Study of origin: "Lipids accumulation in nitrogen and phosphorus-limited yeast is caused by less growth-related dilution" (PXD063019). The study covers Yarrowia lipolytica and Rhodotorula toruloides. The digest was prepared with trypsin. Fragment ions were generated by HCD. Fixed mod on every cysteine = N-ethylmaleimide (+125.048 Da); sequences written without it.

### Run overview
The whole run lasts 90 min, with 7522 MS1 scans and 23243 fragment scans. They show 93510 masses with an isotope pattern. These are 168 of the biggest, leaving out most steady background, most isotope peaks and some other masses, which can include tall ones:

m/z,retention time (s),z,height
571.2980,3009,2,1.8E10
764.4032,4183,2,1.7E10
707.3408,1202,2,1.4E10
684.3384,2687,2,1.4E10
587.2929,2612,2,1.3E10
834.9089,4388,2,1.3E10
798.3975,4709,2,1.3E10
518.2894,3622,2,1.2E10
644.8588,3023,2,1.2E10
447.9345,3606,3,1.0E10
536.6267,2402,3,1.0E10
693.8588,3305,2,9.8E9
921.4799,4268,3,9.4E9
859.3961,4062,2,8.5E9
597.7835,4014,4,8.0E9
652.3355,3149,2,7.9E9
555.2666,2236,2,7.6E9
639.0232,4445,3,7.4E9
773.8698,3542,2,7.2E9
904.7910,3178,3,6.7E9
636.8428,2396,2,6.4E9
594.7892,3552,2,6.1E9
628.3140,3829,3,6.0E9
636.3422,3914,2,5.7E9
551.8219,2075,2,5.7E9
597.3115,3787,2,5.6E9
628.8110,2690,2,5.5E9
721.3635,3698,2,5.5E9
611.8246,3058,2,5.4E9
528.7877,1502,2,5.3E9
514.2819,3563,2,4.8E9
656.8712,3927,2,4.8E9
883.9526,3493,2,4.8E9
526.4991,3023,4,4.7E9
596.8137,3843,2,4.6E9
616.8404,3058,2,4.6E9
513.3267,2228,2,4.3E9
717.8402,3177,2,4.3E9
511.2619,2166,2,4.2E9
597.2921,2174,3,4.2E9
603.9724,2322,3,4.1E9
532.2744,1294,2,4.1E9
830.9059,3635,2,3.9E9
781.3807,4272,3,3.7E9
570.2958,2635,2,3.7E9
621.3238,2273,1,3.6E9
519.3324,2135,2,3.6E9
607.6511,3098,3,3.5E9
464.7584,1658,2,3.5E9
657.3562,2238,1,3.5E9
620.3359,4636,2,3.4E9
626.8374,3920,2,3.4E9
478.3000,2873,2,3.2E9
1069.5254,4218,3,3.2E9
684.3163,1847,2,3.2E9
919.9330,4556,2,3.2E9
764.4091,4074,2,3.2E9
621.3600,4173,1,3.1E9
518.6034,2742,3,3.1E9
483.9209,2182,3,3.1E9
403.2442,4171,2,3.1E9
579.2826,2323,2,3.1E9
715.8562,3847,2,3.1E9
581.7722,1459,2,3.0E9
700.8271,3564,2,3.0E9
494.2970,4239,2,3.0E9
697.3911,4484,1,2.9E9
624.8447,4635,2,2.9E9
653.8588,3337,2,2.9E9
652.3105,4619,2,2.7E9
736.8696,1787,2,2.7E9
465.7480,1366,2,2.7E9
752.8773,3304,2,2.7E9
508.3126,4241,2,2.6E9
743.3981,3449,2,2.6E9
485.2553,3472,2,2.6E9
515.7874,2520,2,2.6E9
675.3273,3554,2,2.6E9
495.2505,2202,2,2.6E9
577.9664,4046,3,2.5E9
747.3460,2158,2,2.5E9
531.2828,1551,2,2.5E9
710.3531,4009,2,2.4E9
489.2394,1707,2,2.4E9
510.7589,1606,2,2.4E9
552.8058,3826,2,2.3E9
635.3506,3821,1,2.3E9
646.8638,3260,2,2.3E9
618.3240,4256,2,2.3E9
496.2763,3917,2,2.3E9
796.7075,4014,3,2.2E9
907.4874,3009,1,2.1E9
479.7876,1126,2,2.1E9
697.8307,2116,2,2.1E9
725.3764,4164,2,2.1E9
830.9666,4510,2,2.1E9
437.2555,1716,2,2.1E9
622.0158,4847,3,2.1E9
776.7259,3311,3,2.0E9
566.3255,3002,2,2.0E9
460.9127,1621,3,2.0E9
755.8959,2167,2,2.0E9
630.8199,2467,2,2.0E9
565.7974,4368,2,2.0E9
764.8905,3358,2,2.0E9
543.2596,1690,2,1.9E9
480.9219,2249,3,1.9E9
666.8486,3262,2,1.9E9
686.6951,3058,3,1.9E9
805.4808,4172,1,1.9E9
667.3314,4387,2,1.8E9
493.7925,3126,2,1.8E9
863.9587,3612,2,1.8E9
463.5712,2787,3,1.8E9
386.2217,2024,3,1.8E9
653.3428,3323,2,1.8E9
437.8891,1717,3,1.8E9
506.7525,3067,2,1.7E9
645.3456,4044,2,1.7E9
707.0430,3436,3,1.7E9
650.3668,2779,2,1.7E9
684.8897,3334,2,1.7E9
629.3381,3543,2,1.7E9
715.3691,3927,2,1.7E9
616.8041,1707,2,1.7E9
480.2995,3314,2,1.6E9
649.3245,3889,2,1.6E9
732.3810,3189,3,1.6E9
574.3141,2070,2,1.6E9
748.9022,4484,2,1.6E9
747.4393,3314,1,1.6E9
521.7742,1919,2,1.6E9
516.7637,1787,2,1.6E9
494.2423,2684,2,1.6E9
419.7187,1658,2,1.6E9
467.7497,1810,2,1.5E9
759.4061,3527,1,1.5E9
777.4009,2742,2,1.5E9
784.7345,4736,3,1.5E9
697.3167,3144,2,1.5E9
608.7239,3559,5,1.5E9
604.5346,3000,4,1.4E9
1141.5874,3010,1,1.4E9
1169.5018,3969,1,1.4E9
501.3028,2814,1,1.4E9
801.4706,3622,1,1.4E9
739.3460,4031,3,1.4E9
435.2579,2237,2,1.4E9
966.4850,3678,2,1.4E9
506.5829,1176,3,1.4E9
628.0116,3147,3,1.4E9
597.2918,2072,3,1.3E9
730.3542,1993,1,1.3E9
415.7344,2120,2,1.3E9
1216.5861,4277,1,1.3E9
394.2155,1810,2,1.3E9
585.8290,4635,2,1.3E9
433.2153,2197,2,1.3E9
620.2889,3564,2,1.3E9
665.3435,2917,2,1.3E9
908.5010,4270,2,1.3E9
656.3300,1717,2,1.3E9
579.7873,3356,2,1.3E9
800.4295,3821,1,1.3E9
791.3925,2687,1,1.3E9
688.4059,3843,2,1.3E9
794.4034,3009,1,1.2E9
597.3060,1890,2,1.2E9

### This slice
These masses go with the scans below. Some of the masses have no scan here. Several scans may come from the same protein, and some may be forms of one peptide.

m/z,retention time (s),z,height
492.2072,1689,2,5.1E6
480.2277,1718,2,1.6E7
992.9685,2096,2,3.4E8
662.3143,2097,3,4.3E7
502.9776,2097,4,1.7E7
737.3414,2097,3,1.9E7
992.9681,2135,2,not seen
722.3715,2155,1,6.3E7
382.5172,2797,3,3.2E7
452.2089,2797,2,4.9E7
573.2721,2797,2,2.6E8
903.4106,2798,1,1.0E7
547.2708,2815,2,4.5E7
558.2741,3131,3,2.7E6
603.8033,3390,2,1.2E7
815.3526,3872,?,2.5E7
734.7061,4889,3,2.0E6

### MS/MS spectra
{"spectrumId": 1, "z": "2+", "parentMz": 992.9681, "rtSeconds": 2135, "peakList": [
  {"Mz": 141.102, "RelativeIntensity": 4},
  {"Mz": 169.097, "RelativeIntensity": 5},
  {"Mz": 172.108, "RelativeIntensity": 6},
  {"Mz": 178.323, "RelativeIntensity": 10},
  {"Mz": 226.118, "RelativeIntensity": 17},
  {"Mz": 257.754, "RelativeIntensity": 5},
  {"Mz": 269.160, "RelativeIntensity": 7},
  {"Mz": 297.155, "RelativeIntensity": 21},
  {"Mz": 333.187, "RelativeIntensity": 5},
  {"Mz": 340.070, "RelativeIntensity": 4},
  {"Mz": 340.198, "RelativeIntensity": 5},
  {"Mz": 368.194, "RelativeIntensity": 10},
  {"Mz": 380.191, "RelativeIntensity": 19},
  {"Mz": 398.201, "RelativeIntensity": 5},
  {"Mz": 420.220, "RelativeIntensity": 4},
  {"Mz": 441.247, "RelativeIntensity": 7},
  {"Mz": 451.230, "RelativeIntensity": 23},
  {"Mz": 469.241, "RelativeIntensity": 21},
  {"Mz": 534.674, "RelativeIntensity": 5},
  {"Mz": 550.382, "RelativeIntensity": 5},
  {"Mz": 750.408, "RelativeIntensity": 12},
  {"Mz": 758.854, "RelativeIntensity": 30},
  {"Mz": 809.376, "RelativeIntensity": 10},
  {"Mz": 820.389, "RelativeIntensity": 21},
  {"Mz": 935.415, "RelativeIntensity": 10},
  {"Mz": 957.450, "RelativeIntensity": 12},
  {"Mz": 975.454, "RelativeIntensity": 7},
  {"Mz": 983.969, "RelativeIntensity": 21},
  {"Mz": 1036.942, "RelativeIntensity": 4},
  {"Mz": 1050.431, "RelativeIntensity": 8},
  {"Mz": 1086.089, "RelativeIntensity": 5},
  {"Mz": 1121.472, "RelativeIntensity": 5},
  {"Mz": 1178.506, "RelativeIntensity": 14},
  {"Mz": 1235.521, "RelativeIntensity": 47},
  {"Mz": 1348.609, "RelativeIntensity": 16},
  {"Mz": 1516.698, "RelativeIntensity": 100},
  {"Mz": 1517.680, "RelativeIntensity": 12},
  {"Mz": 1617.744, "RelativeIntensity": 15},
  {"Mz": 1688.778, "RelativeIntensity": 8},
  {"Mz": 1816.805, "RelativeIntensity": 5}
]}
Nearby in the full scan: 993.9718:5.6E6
Assignment: APGAATPALGGADDGASNASASR [99%]
Fragment annotation: {"a2": 141.102, "b2": 169.097, "b3": 226.118, "a4": 269.160, "b4": 297.155, "y3": 333.187, "a5": 340.198, "b5": 368.194, "int PGAAT": 398.201, "y4": 420.220, "a6": 441.247, "b6-H2O": 451.230, "b6": 469.241, "b9": 750.408, "y17(2+)": 758.854, "y18(2+)": 809.376, "y9": 820.389, "y10": 935.415, "y22(2+)": 957.450, "p-H2O(2+)": 983.969, "y11": 1050.431, "y12": 1121.472, "y13": 1178.506, "y14": 1235.521, "y15": 1348.609, "y17": 1516.698, "y18": 1617.744, "y19": 1688.778}

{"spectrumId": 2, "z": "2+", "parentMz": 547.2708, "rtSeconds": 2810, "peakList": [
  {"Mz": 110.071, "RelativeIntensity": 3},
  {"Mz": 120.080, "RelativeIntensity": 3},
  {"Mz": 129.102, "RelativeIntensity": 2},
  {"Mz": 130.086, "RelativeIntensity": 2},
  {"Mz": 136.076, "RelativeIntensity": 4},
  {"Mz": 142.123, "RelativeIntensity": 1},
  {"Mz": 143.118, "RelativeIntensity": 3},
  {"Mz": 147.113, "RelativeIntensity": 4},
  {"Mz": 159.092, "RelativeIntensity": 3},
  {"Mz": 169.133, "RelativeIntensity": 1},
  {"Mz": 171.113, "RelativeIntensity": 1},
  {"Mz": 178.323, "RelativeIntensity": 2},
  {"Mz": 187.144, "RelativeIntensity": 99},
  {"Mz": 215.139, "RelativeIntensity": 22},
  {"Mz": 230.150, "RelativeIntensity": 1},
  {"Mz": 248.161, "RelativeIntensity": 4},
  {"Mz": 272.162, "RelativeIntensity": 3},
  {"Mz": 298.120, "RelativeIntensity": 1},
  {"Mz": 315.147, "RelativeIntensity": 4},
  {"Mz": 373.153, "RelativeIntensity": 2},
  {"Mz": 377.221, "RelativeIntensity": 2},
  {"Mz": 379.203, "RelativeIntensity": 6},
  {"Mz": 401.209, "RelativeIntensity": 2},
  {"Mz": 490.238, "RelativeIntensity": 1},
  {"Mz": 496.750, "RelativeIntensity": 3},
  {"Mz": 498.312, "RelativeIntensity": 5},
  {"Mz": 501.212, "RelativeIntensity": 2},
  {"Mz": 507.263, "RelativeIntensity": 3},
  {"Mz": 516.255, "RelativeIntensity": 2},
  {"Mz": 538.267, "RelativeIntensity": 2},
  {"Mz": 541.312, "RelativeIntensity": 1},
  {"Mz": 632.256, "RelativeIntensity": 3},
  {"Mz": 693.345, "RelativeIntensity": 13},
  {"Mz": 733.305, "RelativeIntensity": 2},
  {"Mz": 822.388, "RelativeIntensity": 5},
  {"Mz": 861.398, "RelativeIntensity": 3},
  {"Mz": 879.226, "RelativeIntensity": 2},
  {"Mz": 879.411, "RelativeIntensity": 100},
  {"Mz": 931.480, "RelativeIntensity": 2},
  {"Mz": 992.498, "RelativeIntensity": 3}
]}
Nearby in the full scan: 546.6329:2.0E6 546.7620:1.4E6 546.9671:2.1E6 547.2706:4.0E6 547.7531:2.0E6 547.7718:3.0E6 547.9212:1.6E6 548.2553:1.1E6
Assignment: TLGEWQMTK [99%]
Fragment annotation: {"y1-H2O": 129.102, "y1-NH3": 130.086, "int LG-CO": 143.118, "y1": 147.113, "Imm-W": 159.092, "int LG": 171.113, "a2": 187.144, "b2": 215.139, "y2-H2O": 230.150, "y2": 248.161, "b3": 272.162, "int WQ": 315.147, "int GEW": 373.153, "y3": 379.203, "b4": 401.209, "y4-NH3": 490.238, "y8(2+)": 496.750, "int GEWQ": 501.212, "y4": 507.263, "p-H2O(2+)": 538.267, "y5": 693.345, "y6": 822.388, "y7-H2O": 861.398, "y7": 879.411, "y8": 992.498}

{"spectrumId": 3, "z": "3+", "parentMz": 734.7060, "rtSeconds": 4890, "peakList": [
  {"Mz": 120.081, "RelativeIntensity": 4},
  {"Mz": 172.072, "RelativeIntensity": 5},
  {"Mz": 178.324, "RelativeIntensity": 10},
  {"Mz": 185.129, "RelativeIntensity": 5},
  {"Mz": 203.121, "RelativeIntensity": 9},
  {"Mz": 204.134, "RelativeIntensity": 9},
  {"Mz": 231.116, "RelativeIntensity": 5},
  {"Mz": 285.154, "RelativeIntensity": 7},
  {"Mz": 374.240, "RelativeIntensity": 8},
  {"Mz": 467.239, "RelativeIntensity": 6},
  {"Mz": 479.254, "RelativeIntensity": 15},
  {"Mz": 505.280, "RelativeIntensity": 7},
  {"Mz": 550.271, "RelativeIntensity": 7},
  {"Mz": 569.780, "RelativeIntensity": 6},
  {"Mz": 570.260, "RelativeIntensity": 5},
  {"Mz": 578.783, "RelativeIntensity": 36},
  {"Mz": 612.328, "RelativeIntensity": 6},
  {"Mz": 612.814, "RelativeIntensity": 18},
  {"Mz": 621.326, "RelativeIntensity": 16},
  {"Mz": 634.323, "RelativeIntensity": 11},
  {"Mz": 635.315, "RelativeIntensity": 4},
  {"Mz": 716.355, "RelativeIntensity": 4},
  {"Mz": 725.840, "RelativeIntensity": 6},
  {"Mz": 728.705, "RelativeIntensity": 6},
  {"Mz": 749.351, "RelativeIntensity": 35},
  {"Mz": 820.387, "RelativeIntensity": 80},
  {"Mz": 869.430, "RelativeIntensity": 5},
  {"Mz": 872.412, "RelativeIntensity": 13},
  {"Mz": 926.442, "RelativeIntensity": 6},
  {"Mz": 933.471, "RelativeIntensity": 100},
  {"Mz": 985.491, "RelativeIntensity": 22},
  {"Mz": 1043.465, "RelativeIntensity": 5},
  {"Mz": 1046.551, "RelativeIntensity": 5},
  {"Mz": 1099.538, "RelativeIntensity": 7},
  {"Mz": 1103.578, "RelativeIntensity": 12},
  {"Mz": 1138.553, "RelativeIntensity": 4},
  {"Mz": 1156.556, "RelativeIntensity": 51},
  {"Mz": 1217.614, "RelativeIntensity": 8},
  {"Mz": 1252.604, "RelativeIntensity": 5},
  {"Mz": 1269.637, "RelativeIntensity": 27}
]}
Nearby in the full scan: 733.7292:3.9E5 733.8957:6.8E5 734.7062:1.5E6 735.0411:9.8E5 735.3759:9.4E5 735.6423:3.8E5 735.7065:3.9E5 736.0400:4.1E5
Assignment: MVGLHYNGINGILADEMGLGK [99%]
Fragment annotation: {"int NG": 172.072, "int LA": 185.129, "a2": 203.121, "y2": 204.134, "b2": 231.116, "int NGI": 285.154, "y4": 374.240, "y9(2+)": 467.239, "y5": 505.280, "b10(2+)": 550.271, "b11-H2O(2+)": 569.780, "b11(2+)": 578.783, "y6": 634.323, "p-H2O(3+)": 728.705, "y7": 749.351, "y8": 820.387, "b8": 872.412, "y9": 933.471, "b9": 985.491, "y10": 1046.551, "b10": 1099.538, "y11": 1103.578, "b11-H2O": 1138.553, "b11": 1156.556, "y12": 1217.614, "b12-NH3": 1252.604, "b12": 1269.637}

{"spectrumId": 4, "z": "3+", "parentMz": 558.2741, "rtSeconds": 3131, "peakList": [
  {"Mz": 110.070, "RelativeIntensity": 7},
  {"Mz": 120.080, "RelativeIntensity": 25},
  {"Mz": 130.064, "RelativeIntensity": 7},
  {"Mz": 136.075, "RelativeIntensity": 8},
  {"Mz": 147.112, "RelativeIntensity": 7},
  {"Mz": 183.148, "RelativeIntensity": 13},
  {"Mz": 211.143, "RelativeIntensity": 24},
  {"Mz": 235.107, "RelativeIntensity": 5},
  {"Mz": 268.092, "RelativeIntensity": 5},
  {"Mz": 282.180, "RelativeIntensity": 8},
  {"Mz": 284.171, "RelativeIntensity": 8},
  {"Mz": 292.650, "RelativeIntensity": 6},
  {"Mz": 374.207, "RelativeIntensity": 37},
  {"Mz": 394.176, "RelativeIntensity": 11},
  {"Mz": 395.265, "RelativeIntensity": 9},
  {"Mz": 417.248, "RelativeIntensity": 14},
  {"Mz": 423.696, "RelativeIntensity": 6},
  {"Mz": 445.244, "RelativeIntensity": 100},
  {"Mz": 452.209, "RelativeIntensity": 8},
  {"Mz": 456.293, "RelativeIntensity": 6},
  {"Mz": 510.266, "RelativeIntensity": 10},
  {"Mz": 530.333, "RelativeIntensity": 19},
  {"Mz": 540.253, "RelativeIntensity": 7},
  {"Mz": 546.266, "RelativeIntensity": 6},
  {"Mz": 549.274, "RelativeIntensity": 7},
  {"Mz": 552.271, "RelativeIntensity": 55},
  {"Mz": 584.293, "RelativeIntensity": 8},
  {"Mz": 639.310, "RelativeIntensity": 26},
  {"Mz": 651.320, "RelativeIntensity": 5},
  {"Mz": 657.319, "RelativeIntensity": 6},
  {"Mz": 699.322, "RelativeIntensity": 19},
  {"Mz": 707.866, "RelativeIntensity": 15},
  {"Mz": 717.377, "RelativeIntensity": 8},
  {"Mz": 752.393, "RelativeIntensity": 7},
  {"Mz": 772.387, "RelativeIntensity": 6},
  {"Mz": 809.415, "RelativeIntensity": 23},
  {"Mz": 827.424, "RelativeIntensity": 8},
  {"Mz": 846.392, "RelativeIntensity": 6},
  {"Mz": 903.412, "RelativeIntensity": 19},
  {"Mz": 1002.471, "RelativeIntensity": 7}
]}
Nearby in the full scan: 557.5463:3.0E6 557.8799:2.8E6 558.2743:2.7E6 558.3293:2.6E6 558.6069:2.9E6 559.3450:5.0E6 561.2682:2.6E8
Assignment: EELRELGFDNWHK [99%]
Fragment annotation: {"Imm-H": 110.070, "Imm-F": 120.080, "y1": 147.112, "y2": 284.171, "y4(2+)": 292.650, "y6(2+)": 423.696, "y7(2+)": 452.209, "b4-H2O": 510.266, "p-H2O(3+)": 552.271, "y4": 584.293, "b5-H2O": 639.310, "y10(2+)": 651.320, "b5": 657.319, "y5": 699.322, "y11(2+)": 707.866, "b6-H2O": 752.393, "y12(2+)": 772.387, "b7-H2O": 809.415, "b7": 827.424, "y6": 846.392, "y7": 903.412}

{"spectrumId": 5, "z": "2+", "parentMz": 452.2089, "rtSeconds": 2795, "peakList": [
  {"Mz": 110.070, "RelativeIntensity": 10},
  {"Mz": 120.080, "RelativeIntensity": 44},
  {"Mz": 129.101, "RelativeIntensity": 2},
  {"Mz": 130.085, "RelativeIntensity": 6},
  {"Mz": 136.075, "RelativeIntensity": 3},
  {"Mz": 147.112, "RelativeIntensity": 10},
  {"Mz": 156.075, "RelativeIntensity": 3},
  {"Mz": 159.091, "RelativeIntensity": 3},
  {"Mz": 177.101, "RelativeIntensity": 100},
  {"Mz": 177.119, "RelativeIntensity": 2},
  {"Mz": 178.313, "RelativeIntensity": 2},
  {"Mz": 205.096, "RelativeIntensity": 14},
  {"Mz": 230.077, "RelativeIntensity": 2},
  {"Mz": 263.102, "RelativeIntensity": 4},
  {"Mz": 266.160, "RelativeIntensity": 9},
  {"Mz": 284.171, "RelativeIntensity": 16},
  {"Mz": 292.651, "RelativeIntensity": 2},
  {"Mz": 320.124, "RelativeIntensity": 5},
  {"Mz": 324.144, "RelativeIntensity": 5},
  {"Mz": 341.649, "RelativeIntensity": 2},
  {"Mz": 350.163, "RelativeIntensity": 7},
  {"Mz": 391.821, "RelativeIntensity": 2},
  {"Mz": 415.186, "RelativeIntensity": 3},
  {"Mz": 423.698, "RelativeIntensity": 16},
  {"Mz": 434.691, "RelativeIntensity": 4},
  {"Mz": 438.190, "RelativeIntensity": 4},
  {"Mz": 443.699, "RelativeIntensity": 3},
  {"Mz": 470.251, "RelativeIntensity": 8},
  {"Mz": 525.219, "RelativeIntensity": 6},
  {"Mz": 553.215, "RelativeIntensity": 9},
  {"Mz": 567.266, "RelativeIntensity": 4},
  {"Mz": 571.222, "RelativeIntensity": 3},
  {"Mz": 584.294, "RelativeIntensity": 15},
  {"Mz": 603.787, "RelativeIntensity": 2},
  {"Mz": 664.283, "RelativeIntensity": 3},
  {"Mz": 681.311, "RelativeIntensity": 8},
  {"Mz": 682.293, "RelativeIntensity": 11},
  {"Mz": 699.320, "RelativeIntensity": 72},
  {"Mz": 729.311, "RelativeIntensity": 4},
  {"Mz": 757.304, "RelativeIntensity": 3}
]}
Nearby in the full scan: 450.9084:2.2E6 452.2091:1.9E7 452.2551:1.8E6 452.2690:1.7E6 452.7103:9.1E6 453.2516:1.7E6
Compared with scan 4, this peptide measures about 769.40 Da lighter. Shared peaks include that scan's y1, y2, y4, y4(2+), y5 and y6(2+).
Assignment: GFDNWHK [99%]
Fragment annotation: {"Imm-H": 110.070, "Imm-F": 120.080, "y1-H2O": 129.101, "y1-NH3": 130.085, "y1": 147.112, "Imm-W": 159.091, "a2": 177.101, "b2": 205.096, "int DN": 230.077, "int FD": 263.102, "y2-H2O": 266.160, "y2": 284.171, "y4(2+)": 292.651, "b3": 320.124, "int WH": 324.144, "y5-NH3(2+)": 341.649, "y5(2+)": 350.163, "y6-NH3(2+)": 415.186, "y6(2+)": 423.698, "int NWH": 438.190, "p-NH3(2+)": 443.699, "y3": 470.251, "int DNWH": 553.215, "y4-NH3": 567.266, "y4": 584.294, "y5-H2O": 681.311, "y5-NH3": 682.293, "y5": 699.320, "a6": 729.311, "b6": 757.304}

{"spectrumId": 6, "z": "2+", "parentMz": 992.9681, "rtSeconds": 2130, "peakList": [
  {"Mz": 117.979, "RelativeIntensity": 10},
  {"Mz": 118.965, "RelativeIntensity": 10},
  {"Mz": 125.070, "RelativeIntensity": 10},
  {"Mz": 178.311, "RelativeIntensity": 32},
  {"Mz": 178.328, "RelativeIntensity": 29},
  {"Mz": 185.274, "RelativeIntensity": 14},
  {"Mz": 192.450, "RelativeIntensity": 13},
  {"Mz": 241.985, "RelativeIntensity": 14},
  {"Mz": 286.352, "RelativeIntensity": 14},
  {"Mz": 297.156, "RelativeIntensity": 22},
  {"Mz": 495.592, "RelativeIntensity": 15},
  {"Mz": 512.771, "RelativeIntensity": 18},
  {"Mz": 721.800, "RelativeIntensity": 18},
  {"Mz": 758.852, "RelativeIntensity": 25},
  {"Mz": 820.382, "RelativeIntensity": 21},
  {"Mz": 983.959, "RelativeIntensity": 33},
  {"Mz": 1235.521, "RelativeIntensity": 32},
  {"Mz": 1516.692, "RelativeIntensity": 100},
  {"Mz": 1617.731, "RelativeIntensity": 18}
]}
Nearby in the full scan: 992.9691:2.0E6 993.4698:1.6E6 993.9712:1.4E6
The same precursor as scan 1 and at about the same time. Shared peaks include that scan's b4, y9, y14, y17, y17(2+) and y18.
Assignment: APGAATPALGGADDGASNASASR [60%]
Fragment annotation: {"b4": 297.156, "y17(2+)": 758.852, "y9": 820.382, "p-H2O(2+)": 983.959, "y14": 1235.521, "y17": 1516.692, "y18": 1617.731}

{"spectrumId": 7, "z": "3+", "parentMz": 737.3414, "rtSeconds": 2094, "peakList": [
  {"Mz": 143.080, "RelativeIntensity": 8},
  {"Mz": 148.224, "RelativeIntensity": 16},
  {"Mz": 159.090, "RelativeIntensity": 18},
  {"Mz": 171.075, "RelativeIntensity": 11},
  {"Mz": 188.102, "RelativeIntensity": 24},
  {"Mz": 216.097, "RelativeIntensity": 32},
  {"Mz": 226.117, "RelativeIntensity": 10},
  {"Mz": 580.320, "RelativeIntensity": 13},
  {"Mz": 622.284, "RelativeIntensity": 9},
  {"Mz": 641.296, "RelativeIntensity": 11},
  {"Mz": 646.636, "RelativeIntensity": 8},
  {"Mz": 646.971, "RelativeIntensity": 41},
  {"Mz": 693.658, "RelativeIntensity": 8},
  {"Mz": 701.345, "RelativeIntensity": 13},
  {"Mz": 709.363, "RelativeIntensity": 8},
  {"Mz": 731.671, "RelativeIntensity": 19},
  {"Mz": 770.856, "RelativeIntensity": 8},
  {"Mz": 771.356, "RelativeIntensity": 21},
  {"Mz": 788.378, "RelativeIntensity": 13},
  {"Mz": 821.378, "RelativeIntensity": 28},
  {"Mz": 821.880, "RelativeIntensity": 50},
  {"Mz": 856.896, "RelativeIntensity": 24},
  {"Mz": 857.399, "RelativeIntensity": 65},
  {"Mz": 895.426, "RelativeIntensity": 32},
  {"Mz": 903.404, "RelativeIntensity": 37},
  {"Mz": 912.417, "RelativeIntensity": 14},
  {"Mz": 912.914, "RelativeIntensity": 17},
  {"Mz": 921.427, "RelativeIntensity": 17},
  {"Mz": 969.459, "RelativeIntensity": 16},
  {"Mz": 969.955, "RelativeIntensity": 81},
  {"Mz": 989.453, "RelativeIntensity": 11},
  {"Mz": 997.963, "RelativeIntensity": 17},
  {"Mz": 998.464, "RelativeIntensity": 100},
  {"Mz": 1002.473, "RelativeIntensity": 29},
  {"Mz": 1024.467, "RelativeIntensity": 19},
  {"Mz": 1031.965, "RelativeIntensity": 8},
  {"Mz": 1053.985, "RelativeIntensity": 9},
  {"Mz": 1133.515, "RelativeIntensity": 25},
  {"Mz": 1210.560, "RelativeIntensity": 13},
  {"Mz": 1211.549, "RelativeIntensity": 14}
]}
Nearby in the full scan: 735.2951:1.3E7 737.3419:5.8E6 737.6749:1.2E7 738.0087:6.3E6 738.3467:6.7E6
Assignment: NTGPQATTTQWEGEEYGGRK [99%]
Fragment annotation: {"Imm-W": 159.090, "a2": 188.102, "b2": 216.097, "y5": 580.320, "y17(3+)": 646.636, "y6": 709.363, "p-NH3(3+)": 731.671, "y13(2+)": 770.856, "b8": 771.356, "y14(2+)": 821.378, "y14(2+) M+1": 821.880, "y15(2+)": 856.896, "y8": 895.426, "y16-NH3(2+)": 912.417, "y16-NH3(2+) M+1": 912.914, "y17(2+)": 969.459, "y18-NH3(2+)": 989.453, "y18(2+)": 997.963, "y9": 1024.467, "y10": 1210.560}

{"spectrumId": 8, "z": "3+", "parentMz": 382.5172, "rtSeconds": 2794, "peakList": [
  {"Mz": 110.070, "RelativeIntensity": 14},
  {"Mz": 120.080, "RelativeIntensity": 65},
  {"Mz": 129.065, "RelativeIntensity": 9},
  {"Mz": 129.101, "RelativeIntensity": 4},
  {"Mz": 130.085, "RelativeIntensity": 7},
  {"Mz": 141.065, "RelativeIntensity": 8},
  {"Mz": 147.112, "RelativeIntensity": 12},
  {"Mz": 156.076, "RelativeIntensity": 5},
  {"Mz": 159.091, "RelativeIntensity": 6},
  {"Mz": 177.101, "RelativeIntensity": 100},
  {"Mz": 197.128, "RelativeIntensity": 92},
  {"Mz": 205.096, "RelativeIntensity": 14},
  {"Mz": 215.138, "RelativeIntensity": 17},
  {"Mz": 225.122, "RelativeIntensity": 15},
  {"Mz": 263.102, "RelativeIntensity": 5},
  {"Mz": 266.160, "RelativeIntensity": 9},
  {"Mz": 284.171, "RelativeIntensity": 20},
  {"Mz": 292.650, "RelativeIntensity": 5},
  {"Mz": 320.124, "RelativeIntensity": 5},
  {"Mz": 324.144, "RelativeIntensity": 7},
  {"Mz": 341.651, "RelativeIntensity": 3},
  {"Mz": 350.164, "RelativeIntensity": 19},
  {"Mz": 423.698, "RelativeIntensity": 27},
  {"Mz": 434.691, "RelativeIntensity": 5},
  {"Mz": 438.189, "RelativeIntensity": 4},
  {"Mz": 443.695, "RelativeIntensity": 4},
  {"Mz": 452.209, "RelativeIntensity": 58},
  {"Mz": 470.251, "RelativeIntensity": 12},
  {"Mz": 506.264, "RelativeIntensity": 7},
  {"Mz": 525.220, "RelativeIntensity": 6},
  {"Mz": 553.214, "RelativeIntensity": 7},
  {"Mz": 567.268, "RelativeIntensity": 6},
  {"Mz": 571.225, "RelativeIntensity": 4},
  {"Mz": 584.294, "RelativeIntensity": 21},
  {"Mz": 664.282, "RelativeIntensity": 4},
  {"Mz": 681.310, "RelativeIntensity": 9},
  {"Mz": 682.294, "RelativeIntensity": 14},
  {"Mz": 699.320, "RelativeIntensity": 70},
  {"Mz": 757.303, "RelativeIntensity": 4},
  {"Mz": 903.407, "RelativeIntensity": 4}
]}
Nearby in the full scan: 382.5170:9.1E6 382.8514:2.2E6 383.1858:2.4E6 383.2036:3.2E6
Relative to scan 5, this peptide measures about 242.13 Da heavier. The two peak together, so the shorter may have broken off the longer in the ion source. Recurring here: that scan's y1, y2, y3, y4, y4(2+), y5, y5(2+) and y6(2+).
Assignment: ELGFDNWHK [99%]
Fragment annotation: {"Imm-H": 110.070, "Imm-F": 120.080, "y1-H2O": 129.101, "y1-NH3": 130.085, "y1": 147.112, "Imm-W": 159.091, "int GF-CO": 177.101, "int GF": 205.096, "a2": 215.138, "b2-H2O": 225.122, "int FD": 263.102, "y2-H2O": 266.160, "y2": 284.171, "y4(2+)": 292.650, "int GFD": 320.124, "int WH": 324.144, "y5-NH3(2+)": 341.651, "y5(2+)": 350.164, "y6(2+)": 423.698, "int NWH": 438.189, "y7-NH3(2+)": 443.695, "y7(2+)": 452.209, "y3": 470.251, "int DNWH": 553.214, "y4-NH3": 567.268, "y4": 584.294, "y5-H2O": 681.310, "y5-NH3": 682.294, "y5": 699.320, "y7": 903.407}

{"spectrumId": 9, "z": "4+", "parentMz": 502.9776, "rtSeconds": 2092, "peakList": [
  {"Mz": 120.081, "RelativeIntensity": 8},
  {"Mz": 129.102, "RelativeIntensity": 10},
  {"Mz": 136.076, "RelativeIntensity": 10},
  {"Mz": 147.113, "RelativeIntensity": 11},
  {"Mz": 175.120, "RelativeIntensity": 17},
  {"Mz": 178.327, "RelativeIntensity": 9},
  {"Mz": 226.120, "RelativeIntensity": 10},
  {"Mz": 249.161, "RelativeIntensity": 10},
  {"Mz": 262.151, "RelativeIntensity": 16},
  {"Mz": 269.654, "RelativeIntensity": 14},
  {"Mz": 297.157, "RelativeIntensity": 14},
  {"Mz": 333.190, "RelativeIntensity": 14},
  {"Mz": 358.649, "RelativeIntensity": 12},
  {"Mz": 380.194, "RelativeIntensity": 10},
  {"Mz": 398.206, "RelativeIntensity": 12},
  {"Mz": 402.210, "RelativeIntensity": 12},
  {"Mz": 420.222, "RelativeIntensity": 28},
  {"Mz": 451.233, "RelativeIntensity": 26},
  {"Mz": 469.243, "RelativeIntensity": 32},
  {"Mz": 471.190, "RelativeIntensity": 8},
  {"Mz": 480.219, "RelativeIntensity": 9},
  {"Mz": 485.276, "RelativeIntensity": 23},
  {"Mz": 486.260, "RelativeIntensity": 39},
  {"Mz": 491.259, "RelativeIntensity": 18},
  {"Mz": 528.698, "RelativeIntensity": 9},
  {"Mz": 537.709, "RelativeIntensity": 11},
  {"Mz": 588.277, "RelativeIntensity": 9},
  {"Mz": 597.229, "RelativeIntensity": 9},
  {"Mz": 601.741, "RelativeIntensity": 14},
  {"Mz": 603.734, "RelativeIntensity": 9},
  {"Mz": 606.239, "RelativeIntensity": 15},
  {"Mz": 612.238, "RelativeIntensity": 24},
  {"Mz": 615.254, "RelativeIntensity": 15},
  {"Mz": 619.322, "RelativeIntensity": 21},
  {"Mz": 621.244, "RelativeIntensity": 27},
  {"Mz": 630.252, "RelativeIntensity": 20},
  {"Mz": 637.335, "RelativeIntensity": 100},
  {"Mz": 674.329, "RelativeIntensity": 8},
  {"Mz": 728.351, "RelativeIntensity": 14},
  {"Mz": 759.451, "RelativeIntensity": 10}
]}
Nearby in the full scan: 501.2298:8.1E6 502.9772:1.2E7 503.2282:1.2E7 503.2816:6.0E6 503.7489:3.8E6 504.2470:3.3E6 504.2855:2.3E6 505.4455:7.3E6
Against scan 1, this peptide measures about 23.96 Da heavier. The peaks in common include scan 1's b3, b4, b6, y3 and y4.
Assignment: APGAATPALGGADDGASNASASR plus an aluminium ion in place of three protons (+23.958 Da), site not determined [90%]
Fragment annotation: {"y1": 175.120, "b3": 226.120, "y2": 262.151, "b4": 297.157, "y3": 333.190, "int PGAAT": 398.206, "y4-H2O": 402.210, "y4": 420.222, "b6-H2O": 451.233, "b6": 469.243, "y5": 491.259, "y11-H2O(2+)": 528.698, "y11(2+)": 537.709, "y6-NH3": 588.277, "y13(2+)": 601.741, "b8-H2O": 619.322, "y14-H2O(2+)": 621.244, "y14(2+)": 630.252, "b8": 637.335, "y7-H2O": 674.329}

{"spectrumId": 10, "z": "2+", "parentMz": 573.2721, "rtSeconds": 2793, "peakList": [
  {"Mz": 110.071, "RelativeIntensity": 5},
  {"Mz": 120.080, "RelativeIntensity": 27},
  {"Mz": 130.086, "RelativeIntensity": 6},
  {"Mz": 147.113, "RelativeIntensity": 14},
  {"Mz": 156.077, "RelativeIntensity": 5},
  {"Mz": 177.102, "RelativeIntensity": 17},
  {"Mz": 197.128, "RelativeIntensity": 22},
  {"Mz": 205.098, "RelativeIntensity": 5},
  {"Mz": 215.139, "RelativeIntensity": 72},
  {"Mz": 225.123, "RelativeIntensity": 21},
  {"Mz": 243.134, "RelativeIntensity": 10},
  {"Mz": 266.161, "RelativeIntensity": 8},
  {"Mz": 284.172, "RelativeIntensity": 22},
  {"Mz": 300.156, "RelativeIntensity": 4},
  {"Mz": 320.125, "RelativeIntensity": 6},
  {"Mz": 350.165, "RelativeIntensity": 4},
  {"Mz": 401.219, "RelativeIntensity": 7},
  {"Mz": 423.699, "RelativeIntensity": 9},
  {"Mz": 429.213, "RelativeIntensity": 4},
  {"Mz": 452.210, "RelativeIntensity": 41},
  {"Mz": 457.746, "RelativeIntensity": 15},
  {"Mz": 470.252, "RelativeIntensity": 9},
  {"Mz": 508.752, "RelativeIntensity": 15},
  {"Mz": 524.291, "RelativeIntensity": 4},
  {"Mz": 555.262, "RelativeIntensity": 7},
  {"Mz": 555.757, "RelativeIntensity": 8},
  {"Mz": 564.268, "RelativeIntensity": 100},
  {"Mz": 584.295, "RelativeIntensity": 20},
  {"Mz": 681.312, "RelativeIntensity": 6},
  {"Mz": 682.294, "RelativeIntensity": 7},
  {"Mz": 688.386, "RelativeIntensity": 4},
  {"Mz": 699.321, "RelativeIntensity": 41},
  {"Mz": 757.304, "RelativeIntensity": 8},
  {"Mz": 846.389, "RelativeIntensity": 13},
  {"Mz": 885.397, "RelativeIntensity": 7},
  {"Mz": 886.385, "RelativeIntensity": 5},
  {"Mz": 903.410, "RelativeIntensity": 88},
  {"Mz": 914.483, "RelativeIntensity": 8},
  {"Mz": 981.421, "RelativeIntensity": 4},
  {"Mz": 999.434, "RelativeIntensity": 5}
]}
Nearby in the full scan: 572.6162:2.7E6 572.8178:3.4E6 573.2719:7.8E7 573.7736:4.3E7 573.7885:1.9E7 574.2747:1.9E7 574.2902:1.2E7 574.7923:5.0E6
Same neutral mass as scan 8, in a different charge state and at about the same time. Shared peaks include that scan's y2, y3, y4, y5, y5(2+), y6(2+), y7 and y7(2+).
Assignment: ELGFDNWHK [99%]
Fragment annotation: {"Imm-H": 110.071, "Imm-F": 120.080, "y1-NH3": 130.086, "y1": 147.113, "int GF-CO": 177.102, "int GF": 205.098, "a2": 215.139, "b2-H2O": 225.123, "b2": 243.134, "y2-H2O": 266.161, "y2": 284.172, "b3": 300.156, "int GFD": 320.125, "y5(2+)": 350.165, "y6(2+)": 423.699, "b4-H2O": 429.213, "y7(2+)": 452.210, "y3": 470.252, "y8(2+)": 508.752, "p-H2O(2+)": 564.268, "y4": 584.295, "y5-H2O": 681.312, "y5-NH3": 682.294, "y5": 699.321, "y6": 846.389, "y7-H2O": 885.397, "y7-NH3": 886.385, "y7": 903.410, "b8-H2O": 981.421, "b8": 999.434}

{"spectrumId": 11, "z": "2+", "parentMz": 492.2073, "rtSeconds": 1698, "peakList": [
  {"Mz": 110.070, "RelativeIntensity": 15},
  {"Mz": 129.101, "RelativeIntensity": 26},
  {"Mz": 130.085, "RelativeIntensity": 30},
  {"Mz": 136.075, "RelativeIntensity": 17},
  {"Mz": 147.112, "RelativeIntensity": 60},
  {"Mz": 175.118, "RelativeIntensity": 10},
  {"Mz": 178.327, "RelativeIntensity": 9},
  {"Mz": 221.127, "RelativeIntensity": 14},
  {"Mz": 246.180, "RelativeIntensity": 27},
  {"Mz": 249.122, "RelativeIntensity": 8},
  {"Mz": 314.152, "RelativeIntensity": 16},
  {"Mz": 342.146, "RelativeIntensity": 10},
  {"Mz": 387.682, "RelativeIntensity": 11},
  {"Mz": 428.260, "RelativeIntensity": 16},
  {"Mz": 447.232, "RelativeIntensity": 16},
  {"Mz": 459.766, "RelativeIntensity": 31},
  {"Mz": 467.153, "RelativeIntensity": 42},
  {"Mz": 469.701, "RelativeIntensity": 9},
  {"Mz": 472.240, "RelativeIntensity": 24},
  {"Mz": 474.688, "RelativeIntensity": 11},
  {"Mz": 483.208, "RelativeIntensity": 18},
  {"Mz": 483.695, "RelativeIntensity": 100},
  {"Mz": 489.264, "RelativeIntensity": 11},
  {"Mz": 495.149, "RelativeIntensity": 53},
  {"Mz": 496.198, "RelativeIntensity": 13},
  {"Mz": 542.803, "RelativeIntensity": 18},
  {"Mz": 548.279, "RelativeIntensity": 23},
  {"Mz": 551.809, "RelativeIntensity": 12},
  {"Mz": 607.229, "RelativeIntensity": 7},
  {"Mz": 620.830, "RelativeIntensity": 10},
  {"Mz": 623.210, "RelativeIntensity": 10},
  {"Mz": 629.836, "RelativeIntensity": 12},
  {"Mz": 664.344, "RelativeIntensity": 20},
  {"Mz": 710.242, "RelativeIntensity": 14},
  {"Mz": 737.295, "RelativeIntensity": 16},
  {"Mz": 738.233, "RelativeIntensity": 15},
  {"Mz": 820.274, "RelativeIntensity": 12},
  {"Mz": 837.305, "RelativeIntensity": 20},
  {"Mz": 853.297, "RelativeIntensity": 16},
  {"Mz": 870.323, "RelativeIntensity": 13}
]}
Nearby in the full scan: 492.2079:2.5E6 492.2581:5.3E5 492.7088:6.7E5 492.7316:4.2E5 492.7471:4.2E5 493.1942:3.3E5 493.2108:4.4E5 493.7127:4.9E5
Assignment: LCEQDVK + an aluminium ion in place of three protons (+23.958 Da) (site open) [90%]
Fragment annotation: {"y1-H2O": 129.101, "y1-NH3": 130.085, "y1": 147.112, "y2": 246.180, "a2": 314.152, "b2": 342.146, "a3": 467.153, "y4-NH3": 472.240, "p-H2O(2+)": 483.208, "p-NH3(2+)": 483.695, "y4": 489.264, "b3": 495.149, "b4": 623.210, "a5": 710.242, "b5": 738.233, "b6-NH3": 820.274, "b6": 837.305, "y6-NH3": 853.297, "y6": 870.323}

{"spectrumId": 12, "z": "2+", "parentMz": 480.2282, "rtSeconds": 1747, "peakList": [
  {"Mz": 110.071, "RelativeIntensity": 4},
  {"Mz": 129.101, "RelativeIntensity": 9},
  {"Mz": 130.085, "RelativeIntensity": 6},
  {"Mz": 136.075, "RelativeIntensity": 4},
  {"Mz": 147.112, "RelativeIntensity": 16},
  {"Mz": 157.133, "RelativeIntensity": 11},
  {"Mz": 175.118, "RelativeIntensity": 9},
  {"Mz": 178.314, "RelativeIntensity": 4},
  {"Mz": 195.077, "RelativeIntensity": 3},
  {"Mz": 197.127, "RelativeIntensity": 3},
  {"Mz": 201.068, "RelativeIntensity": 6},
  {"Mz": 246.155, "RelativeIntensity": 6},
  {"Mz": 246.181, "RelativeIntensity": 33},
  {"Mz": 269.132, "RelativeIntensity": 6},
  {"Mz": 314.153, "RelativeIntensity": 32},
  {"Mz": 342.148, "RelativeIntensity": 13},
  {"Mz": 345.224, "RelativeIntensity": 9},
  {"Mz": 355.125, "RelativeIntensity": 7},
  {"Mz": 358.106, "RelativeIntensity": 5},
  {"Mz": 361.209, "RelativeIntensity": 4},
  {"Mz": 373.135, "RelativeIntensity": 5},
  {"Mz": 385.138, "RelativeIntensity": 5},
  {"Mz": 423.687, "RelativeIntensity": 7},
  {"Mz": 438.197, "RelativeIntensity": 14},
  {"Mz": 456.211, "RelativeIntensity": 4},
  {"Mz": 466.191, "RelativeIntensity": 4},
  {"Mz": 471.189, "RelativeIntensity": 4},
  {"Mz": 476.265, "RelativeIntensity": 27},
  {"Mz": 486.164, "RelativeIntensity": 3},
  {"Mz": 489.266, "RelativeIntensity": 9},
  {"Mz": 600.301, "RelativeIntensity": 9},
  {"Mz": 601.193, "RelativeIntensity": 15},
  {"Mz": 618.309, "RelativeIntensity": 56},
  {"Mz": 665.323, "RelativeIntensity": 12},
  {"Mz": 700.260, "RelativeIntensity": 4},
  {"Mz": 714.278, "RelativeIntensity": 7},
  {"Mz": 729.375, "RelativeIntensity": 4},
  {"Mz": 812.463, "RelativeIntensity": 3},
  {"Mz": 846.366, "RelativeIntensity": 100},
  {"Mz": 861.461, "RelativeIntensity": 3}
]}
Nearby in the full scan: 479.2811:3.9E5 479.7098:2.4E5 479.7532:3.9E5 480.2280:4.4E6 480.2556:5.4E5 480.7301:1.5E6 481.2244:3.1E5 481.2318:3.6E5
Relative to scan 11, this peptide measures about 23.96 Da lighter. Recurring here: scan 11's b2, y1, y2 and y4. Shifted by that mass: scan 11's b3 to 471.189, b5 to 714.278, y6 to 846.366.
Assignment: LCEQDVK [99%]
Fragment annotation: {"y1-H2O": 129.101, "y1-NH3": 130.085, "y1": 147.112, "y2": 246.181, "a2": 314.153, "b2": 342.148, "int EQD-H2O": 355.125, "int CE": 358.106, "y3": 361.209, "int EQD": 373.135, "y6(2+)": 423.687, "b3": 471.189, "int CEQ": 486.164, "y4": 489.266, "y5-H2O": 600.301, "int CEQD": 601.193, "y5": 618.309, "b5": 714.278, "y6": 846.366}

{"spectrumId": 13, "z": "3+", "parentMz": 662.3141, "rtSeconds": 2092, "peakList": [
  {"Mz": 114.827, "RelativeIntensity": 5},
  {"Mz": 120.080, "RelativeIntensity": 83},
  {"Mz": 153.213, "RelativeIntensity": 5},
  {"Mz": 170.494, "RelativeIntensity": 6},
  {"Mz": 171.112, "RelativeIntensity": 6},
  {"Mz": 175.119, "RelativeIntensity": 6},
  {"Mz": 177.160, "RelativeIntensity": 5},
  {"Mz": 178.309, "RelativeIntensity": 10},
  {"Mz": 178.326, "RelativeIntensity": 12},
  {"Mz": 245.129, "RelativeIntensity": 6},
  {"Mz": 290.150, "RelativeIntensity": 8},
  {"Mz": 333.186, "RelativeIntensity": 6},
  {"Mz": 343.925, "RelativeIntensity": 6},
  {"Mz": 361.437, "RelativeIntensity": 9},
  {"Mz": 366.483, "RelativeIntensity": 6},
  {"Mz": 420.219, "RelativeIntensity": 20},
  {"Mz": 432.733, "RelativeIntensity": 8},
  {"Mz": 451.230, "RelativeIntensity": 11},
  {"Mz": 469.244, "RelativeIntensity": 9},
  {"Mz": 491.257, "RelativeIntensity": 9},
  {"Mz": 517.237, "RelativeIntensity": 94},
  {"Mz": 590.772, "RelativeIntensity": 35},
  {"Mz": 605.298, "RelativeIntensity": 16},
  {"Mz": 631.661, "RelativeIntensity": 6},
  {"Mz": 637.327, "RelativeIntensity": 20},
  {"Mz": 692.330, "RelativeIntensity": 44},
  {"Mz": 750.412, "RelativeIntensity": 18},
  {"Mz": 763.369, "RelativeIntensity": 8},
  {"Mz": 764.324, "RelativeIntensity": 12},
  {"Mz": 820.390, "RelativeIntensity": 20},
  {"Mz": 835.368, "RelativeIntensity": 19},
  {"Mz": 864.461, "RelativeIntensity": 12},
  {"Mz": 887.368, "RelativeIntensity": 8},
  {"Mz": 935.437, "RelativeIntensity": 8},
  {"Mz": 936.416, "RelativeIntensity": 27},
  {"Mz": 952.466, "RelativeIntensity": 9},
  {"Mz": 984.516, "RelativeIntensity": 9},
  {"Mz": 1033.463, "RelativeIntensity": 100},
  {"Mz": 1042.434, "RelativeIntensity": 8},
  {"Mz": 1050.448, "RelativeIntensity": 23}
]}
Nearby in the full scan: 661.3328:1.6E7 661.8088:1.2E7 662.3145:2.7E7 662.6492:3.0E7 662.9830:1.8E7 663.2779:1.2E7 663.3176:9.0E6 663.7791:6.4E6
The same neutral mass as scan 1, at another charge. Shared peaks include that scan's b6, b9, y3, y4, y9 and y11.
Assignment: APGAATPALGGADDGASNASASR [99%]
Fragment annotation: {"y1": 175.119, "y3": 333.186, "y4": 420.219, "b6-H2O": 451.230, "b6": 469.244, "y5": 491.257, "y6": 605.298, "b8": 637.327, "y7": 692.330, "b9": 750.412, "y8": 763.369, "y9": 820.390, "b11": 864.461, "y11": 1050.448}

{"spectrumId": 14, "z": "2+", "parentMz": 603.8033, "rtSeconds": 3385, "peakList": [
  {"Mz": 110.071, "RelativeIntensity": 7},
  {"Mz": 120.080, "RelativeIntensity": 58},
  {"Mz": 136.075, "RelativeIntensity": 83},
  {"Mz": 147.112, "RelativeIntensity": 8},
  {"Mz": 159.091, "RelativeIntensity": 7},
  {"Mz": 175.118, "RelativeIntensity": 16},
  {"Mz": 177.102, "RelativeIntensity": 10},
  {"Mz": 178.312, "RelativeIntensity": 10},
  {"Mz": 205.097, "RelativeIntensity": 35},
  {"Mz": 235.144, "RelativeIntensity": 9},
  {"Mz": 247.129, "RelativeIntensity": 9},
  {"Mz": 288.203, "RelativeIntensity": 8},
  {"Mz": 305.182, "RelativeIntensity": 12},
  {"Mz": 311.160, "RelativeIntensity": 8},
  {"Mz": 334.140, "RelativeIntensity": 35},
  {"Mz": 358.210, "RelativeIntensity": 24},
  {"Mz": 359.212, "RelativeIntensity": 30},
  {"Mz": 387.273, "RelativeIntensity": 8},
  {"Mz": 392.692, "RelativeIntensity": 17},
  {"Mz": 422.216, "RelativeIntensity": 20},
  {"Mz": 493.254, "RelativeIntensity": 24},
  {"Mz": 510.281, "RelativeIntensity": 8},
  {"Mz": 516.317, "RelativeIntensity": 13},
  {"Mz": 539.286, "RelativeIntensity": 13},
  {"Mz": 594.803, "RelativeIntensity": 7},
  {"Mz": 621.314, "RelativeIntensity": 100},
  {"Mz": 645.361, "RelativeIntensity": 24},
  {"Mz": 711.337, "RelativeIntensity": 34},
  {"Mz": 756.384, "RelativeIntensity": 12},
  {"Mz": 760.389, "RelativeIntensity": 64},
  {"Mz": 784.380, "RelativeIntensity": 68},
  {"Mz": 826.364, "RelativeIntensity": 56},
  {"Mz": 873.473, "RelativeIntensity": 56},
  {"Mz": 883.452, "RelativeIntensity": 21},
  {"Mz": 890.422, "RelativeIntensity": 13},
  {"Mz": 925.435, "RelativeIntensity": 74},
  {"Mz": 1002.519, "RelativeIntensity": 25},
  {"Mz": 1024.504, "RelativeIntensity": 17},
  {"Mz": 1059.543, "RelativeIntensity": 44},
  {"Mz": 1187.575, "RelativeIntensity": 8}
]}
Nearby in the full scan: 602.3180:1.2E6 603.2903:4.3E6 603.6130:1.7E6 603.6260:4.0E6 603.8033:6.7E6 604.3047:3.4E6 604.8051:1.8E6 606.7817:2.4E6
Assignment: FGELDEEVIR [99%]
Fragment annotation: {"Imm-F": 120.080, "y1": 175.118, "a2": 177.102, "b2": 205.097, "y2": 288.203, "b3": 334.140, "y3": 387.273, "y8-NH3(2+)": 493.254, "y4": 516.317, "p-H2O(2+)": 594.803, "y5": 645.361, "y6": 760.389, "y7": 873.473, "y8": 1002.519, "y9": 1059.543}

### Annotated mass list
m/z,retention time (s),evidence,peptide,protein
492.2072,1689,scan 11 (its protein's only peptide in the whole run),LCEQDVK with an aluminium ion in place of three protons (+23.958 Da) (unlocalised),RHTO0S19e02564g1_1 (A0A061BNQ0) (rests on one peptide)
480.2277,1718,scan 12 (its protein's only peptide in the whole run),LCEQDVK,RHTO0S19e02564g1_1 (A0A061BNQ0) (rests on one peptide)
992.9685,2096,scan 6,APGAATPALGGADDGASNASASR (uncertain),"BY PROTMAP: gi|472584647|gb|EMS22233.1| chromatin remodelling complex ATPase chain ISW1 [Rhodosporidium toruloides NP11] gi|647399247|emb|CDR43812.1| RHTO0S08e06172g1_1 [Rhodosporidium toruloides] (A0A0K3CEV6), if the peptide is right"
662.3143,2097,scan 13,APGAATPALGGADDGASNASASR,BY PROTMAP: gi|472584647|gb|EMS22233.1| chromatin remodelling complex ATPase chain ISW1 [Rhodosporidium toruloides NP11] gi|647399247|emb|CDR43812.1| RHTO0S08e06172g1_1 [Rhodosporidium toruloides] (A0A0K3CEV6)
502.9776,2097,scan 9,APGAATPALGGADDGASNASASR with an aluminium ion in place of three protons (+23.958 Da); the site is not settled,BY PROTMAP: gi|472584647|gb|EMS22233.1| chromatin remodelling complex ATPase chain ISW1 [Rhodosporidium toruloides NP11] gi|647399247|emb|CDR43812.1| RHTO0S08e06172g1_1 [Rhodosporidium toruloides] (A0A0K3CEV6)
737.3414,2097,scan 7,NTGPQATTTQWEGEEYGGRK,BY PROTMAP: gi|472584647|gb|EMS22233.1| chromatin remodelling complex ATPase chain ISW1 [Rhodosporidium toruloides NP11] gi|647399247|emb|CDR43812.1| RHTO0S08e06172g1_1 [Rhodosporidium toruloides] (A0A0K3CEV6)
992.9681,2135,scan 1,APGAATPALGGADDGASNASASR,BY PROTMAP: gi|472584647|gb|EMS22233.1| chromatin remodelling complex ATPase chain ISW1 [Rhodosporidium toruloides NP11] gi|647399247|emb|CDR43812.1| RHTO0S08e06172g1_1 [Rhodosporidium toruloides] (A0A0K3CEV6)
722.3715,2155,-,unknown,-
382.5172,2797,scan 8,ELGFDNWHK,BY PROTMAP: gi|472584647|gb|EMS22233.1| chromatin remodelling complex ATPase chain ISW1 [Rhodosporidium toruloides NP11] gi|647399247|emb|CDR43812.1| RHTO0S08e06172g1_1 [Rhodosporidium toruloides] (A0A0K3CEV6)
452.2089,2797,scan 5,GFDNWHK,BY PROTMAP: gi|472584647|gb|EMS22233.1| chromatin remodelling complex ATPase chain ISW1 [Rhodosporidium toruloides NP11] gi|647399247|emb|CDR43812.1| RHTO0S08e06172g1_1 [Rhodosporidium toruloides] (A0A0K3CEV6)
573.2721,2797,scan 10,ELGFDNWHK,BY PROTMAP: gi|472584647|gb|EMS22233.1| chromatin remodelling complex ATPase chain ISW1 [Rhodosporidium toruloides NP11] gi|647399247|emb|CDR43812.1| RHTO0S08e06172g1_1 [Rhodosporidium toruloides] (A0A0K3CEV6)
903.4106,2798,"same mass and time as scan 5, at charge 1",GFDNWHK,BY PROTMAP: gi|472584647|gb|EMS22233.1| chromatin remodelling complex ATPase chain ISW1 [Rhodosporidium toruloides NP11] gi|647399247|emb|CDR43812.1| RHTO0S08e06172g1_1 [Rhodosporidium toruloides] (A0A0K3CEV6)
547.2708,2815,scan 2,TLGEWQMTK,non-specific serine/threonine protein kinase (A0A0K3CLD7)
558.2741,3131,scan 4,EELRELGFDNWHK,BY PROTMAP: gi|472584647|gb|EMS22233.1| chromatin remodelling complex ATPase chain ISW1 [Rhodosporidium toruloides NP11] gi|647399247|emb|CDR43812.1| RHTO0S08e06172g1_1 [Rhodosporidium toruloides] (A0A0K3CEV6)
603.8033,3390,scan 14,FGELDEEVIR,non-specific serine/threonine protein kinase (A0A0K3CLD7)
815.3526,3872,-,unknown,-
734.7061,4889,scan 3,MVGLHYNGINGILADEMGLGK,BY PROTMAP: gi|472584647|gb|EMS22233.1| chromatin remodelling complex ATPase chain ISW1 [Rhodosporidium toruloides NP11] gi|647399247|emb|CDR43812.1| RHTO0S08e06172g1_1 [Rhodosporidium toruloides] (A0A0K3CEV6)

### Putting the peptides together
- Scans 1, 3, 4, 5, 7, 8, 9, 10 and 13: 6 peptides of BY PROTMAP: gi|472584647|gb|EMS22233.1| chromatin remodelling complex ATPase chain ISW1 [Rhodosporidium toruloides NP11] gi|647399247|emb|CDR43812.1| RHTO0S08e06172g1_1 [Rhodosporidium toruloides] (FGENESH: predicted gene_5.508, A0A0K3CEV6). These scans cover residues 218-238, 761-780, 902-914 and 1119-1141 of its 1156 residues. Scan 6 may belong here too.
- Scans 2 and 14: 2 peptides of non-specific serine/threonine protein kinase (FGENESH: predicted gene_9.472, A0A0K3CLD7). These scans cover residues 540-548 and 862-871 of its 1627 residues.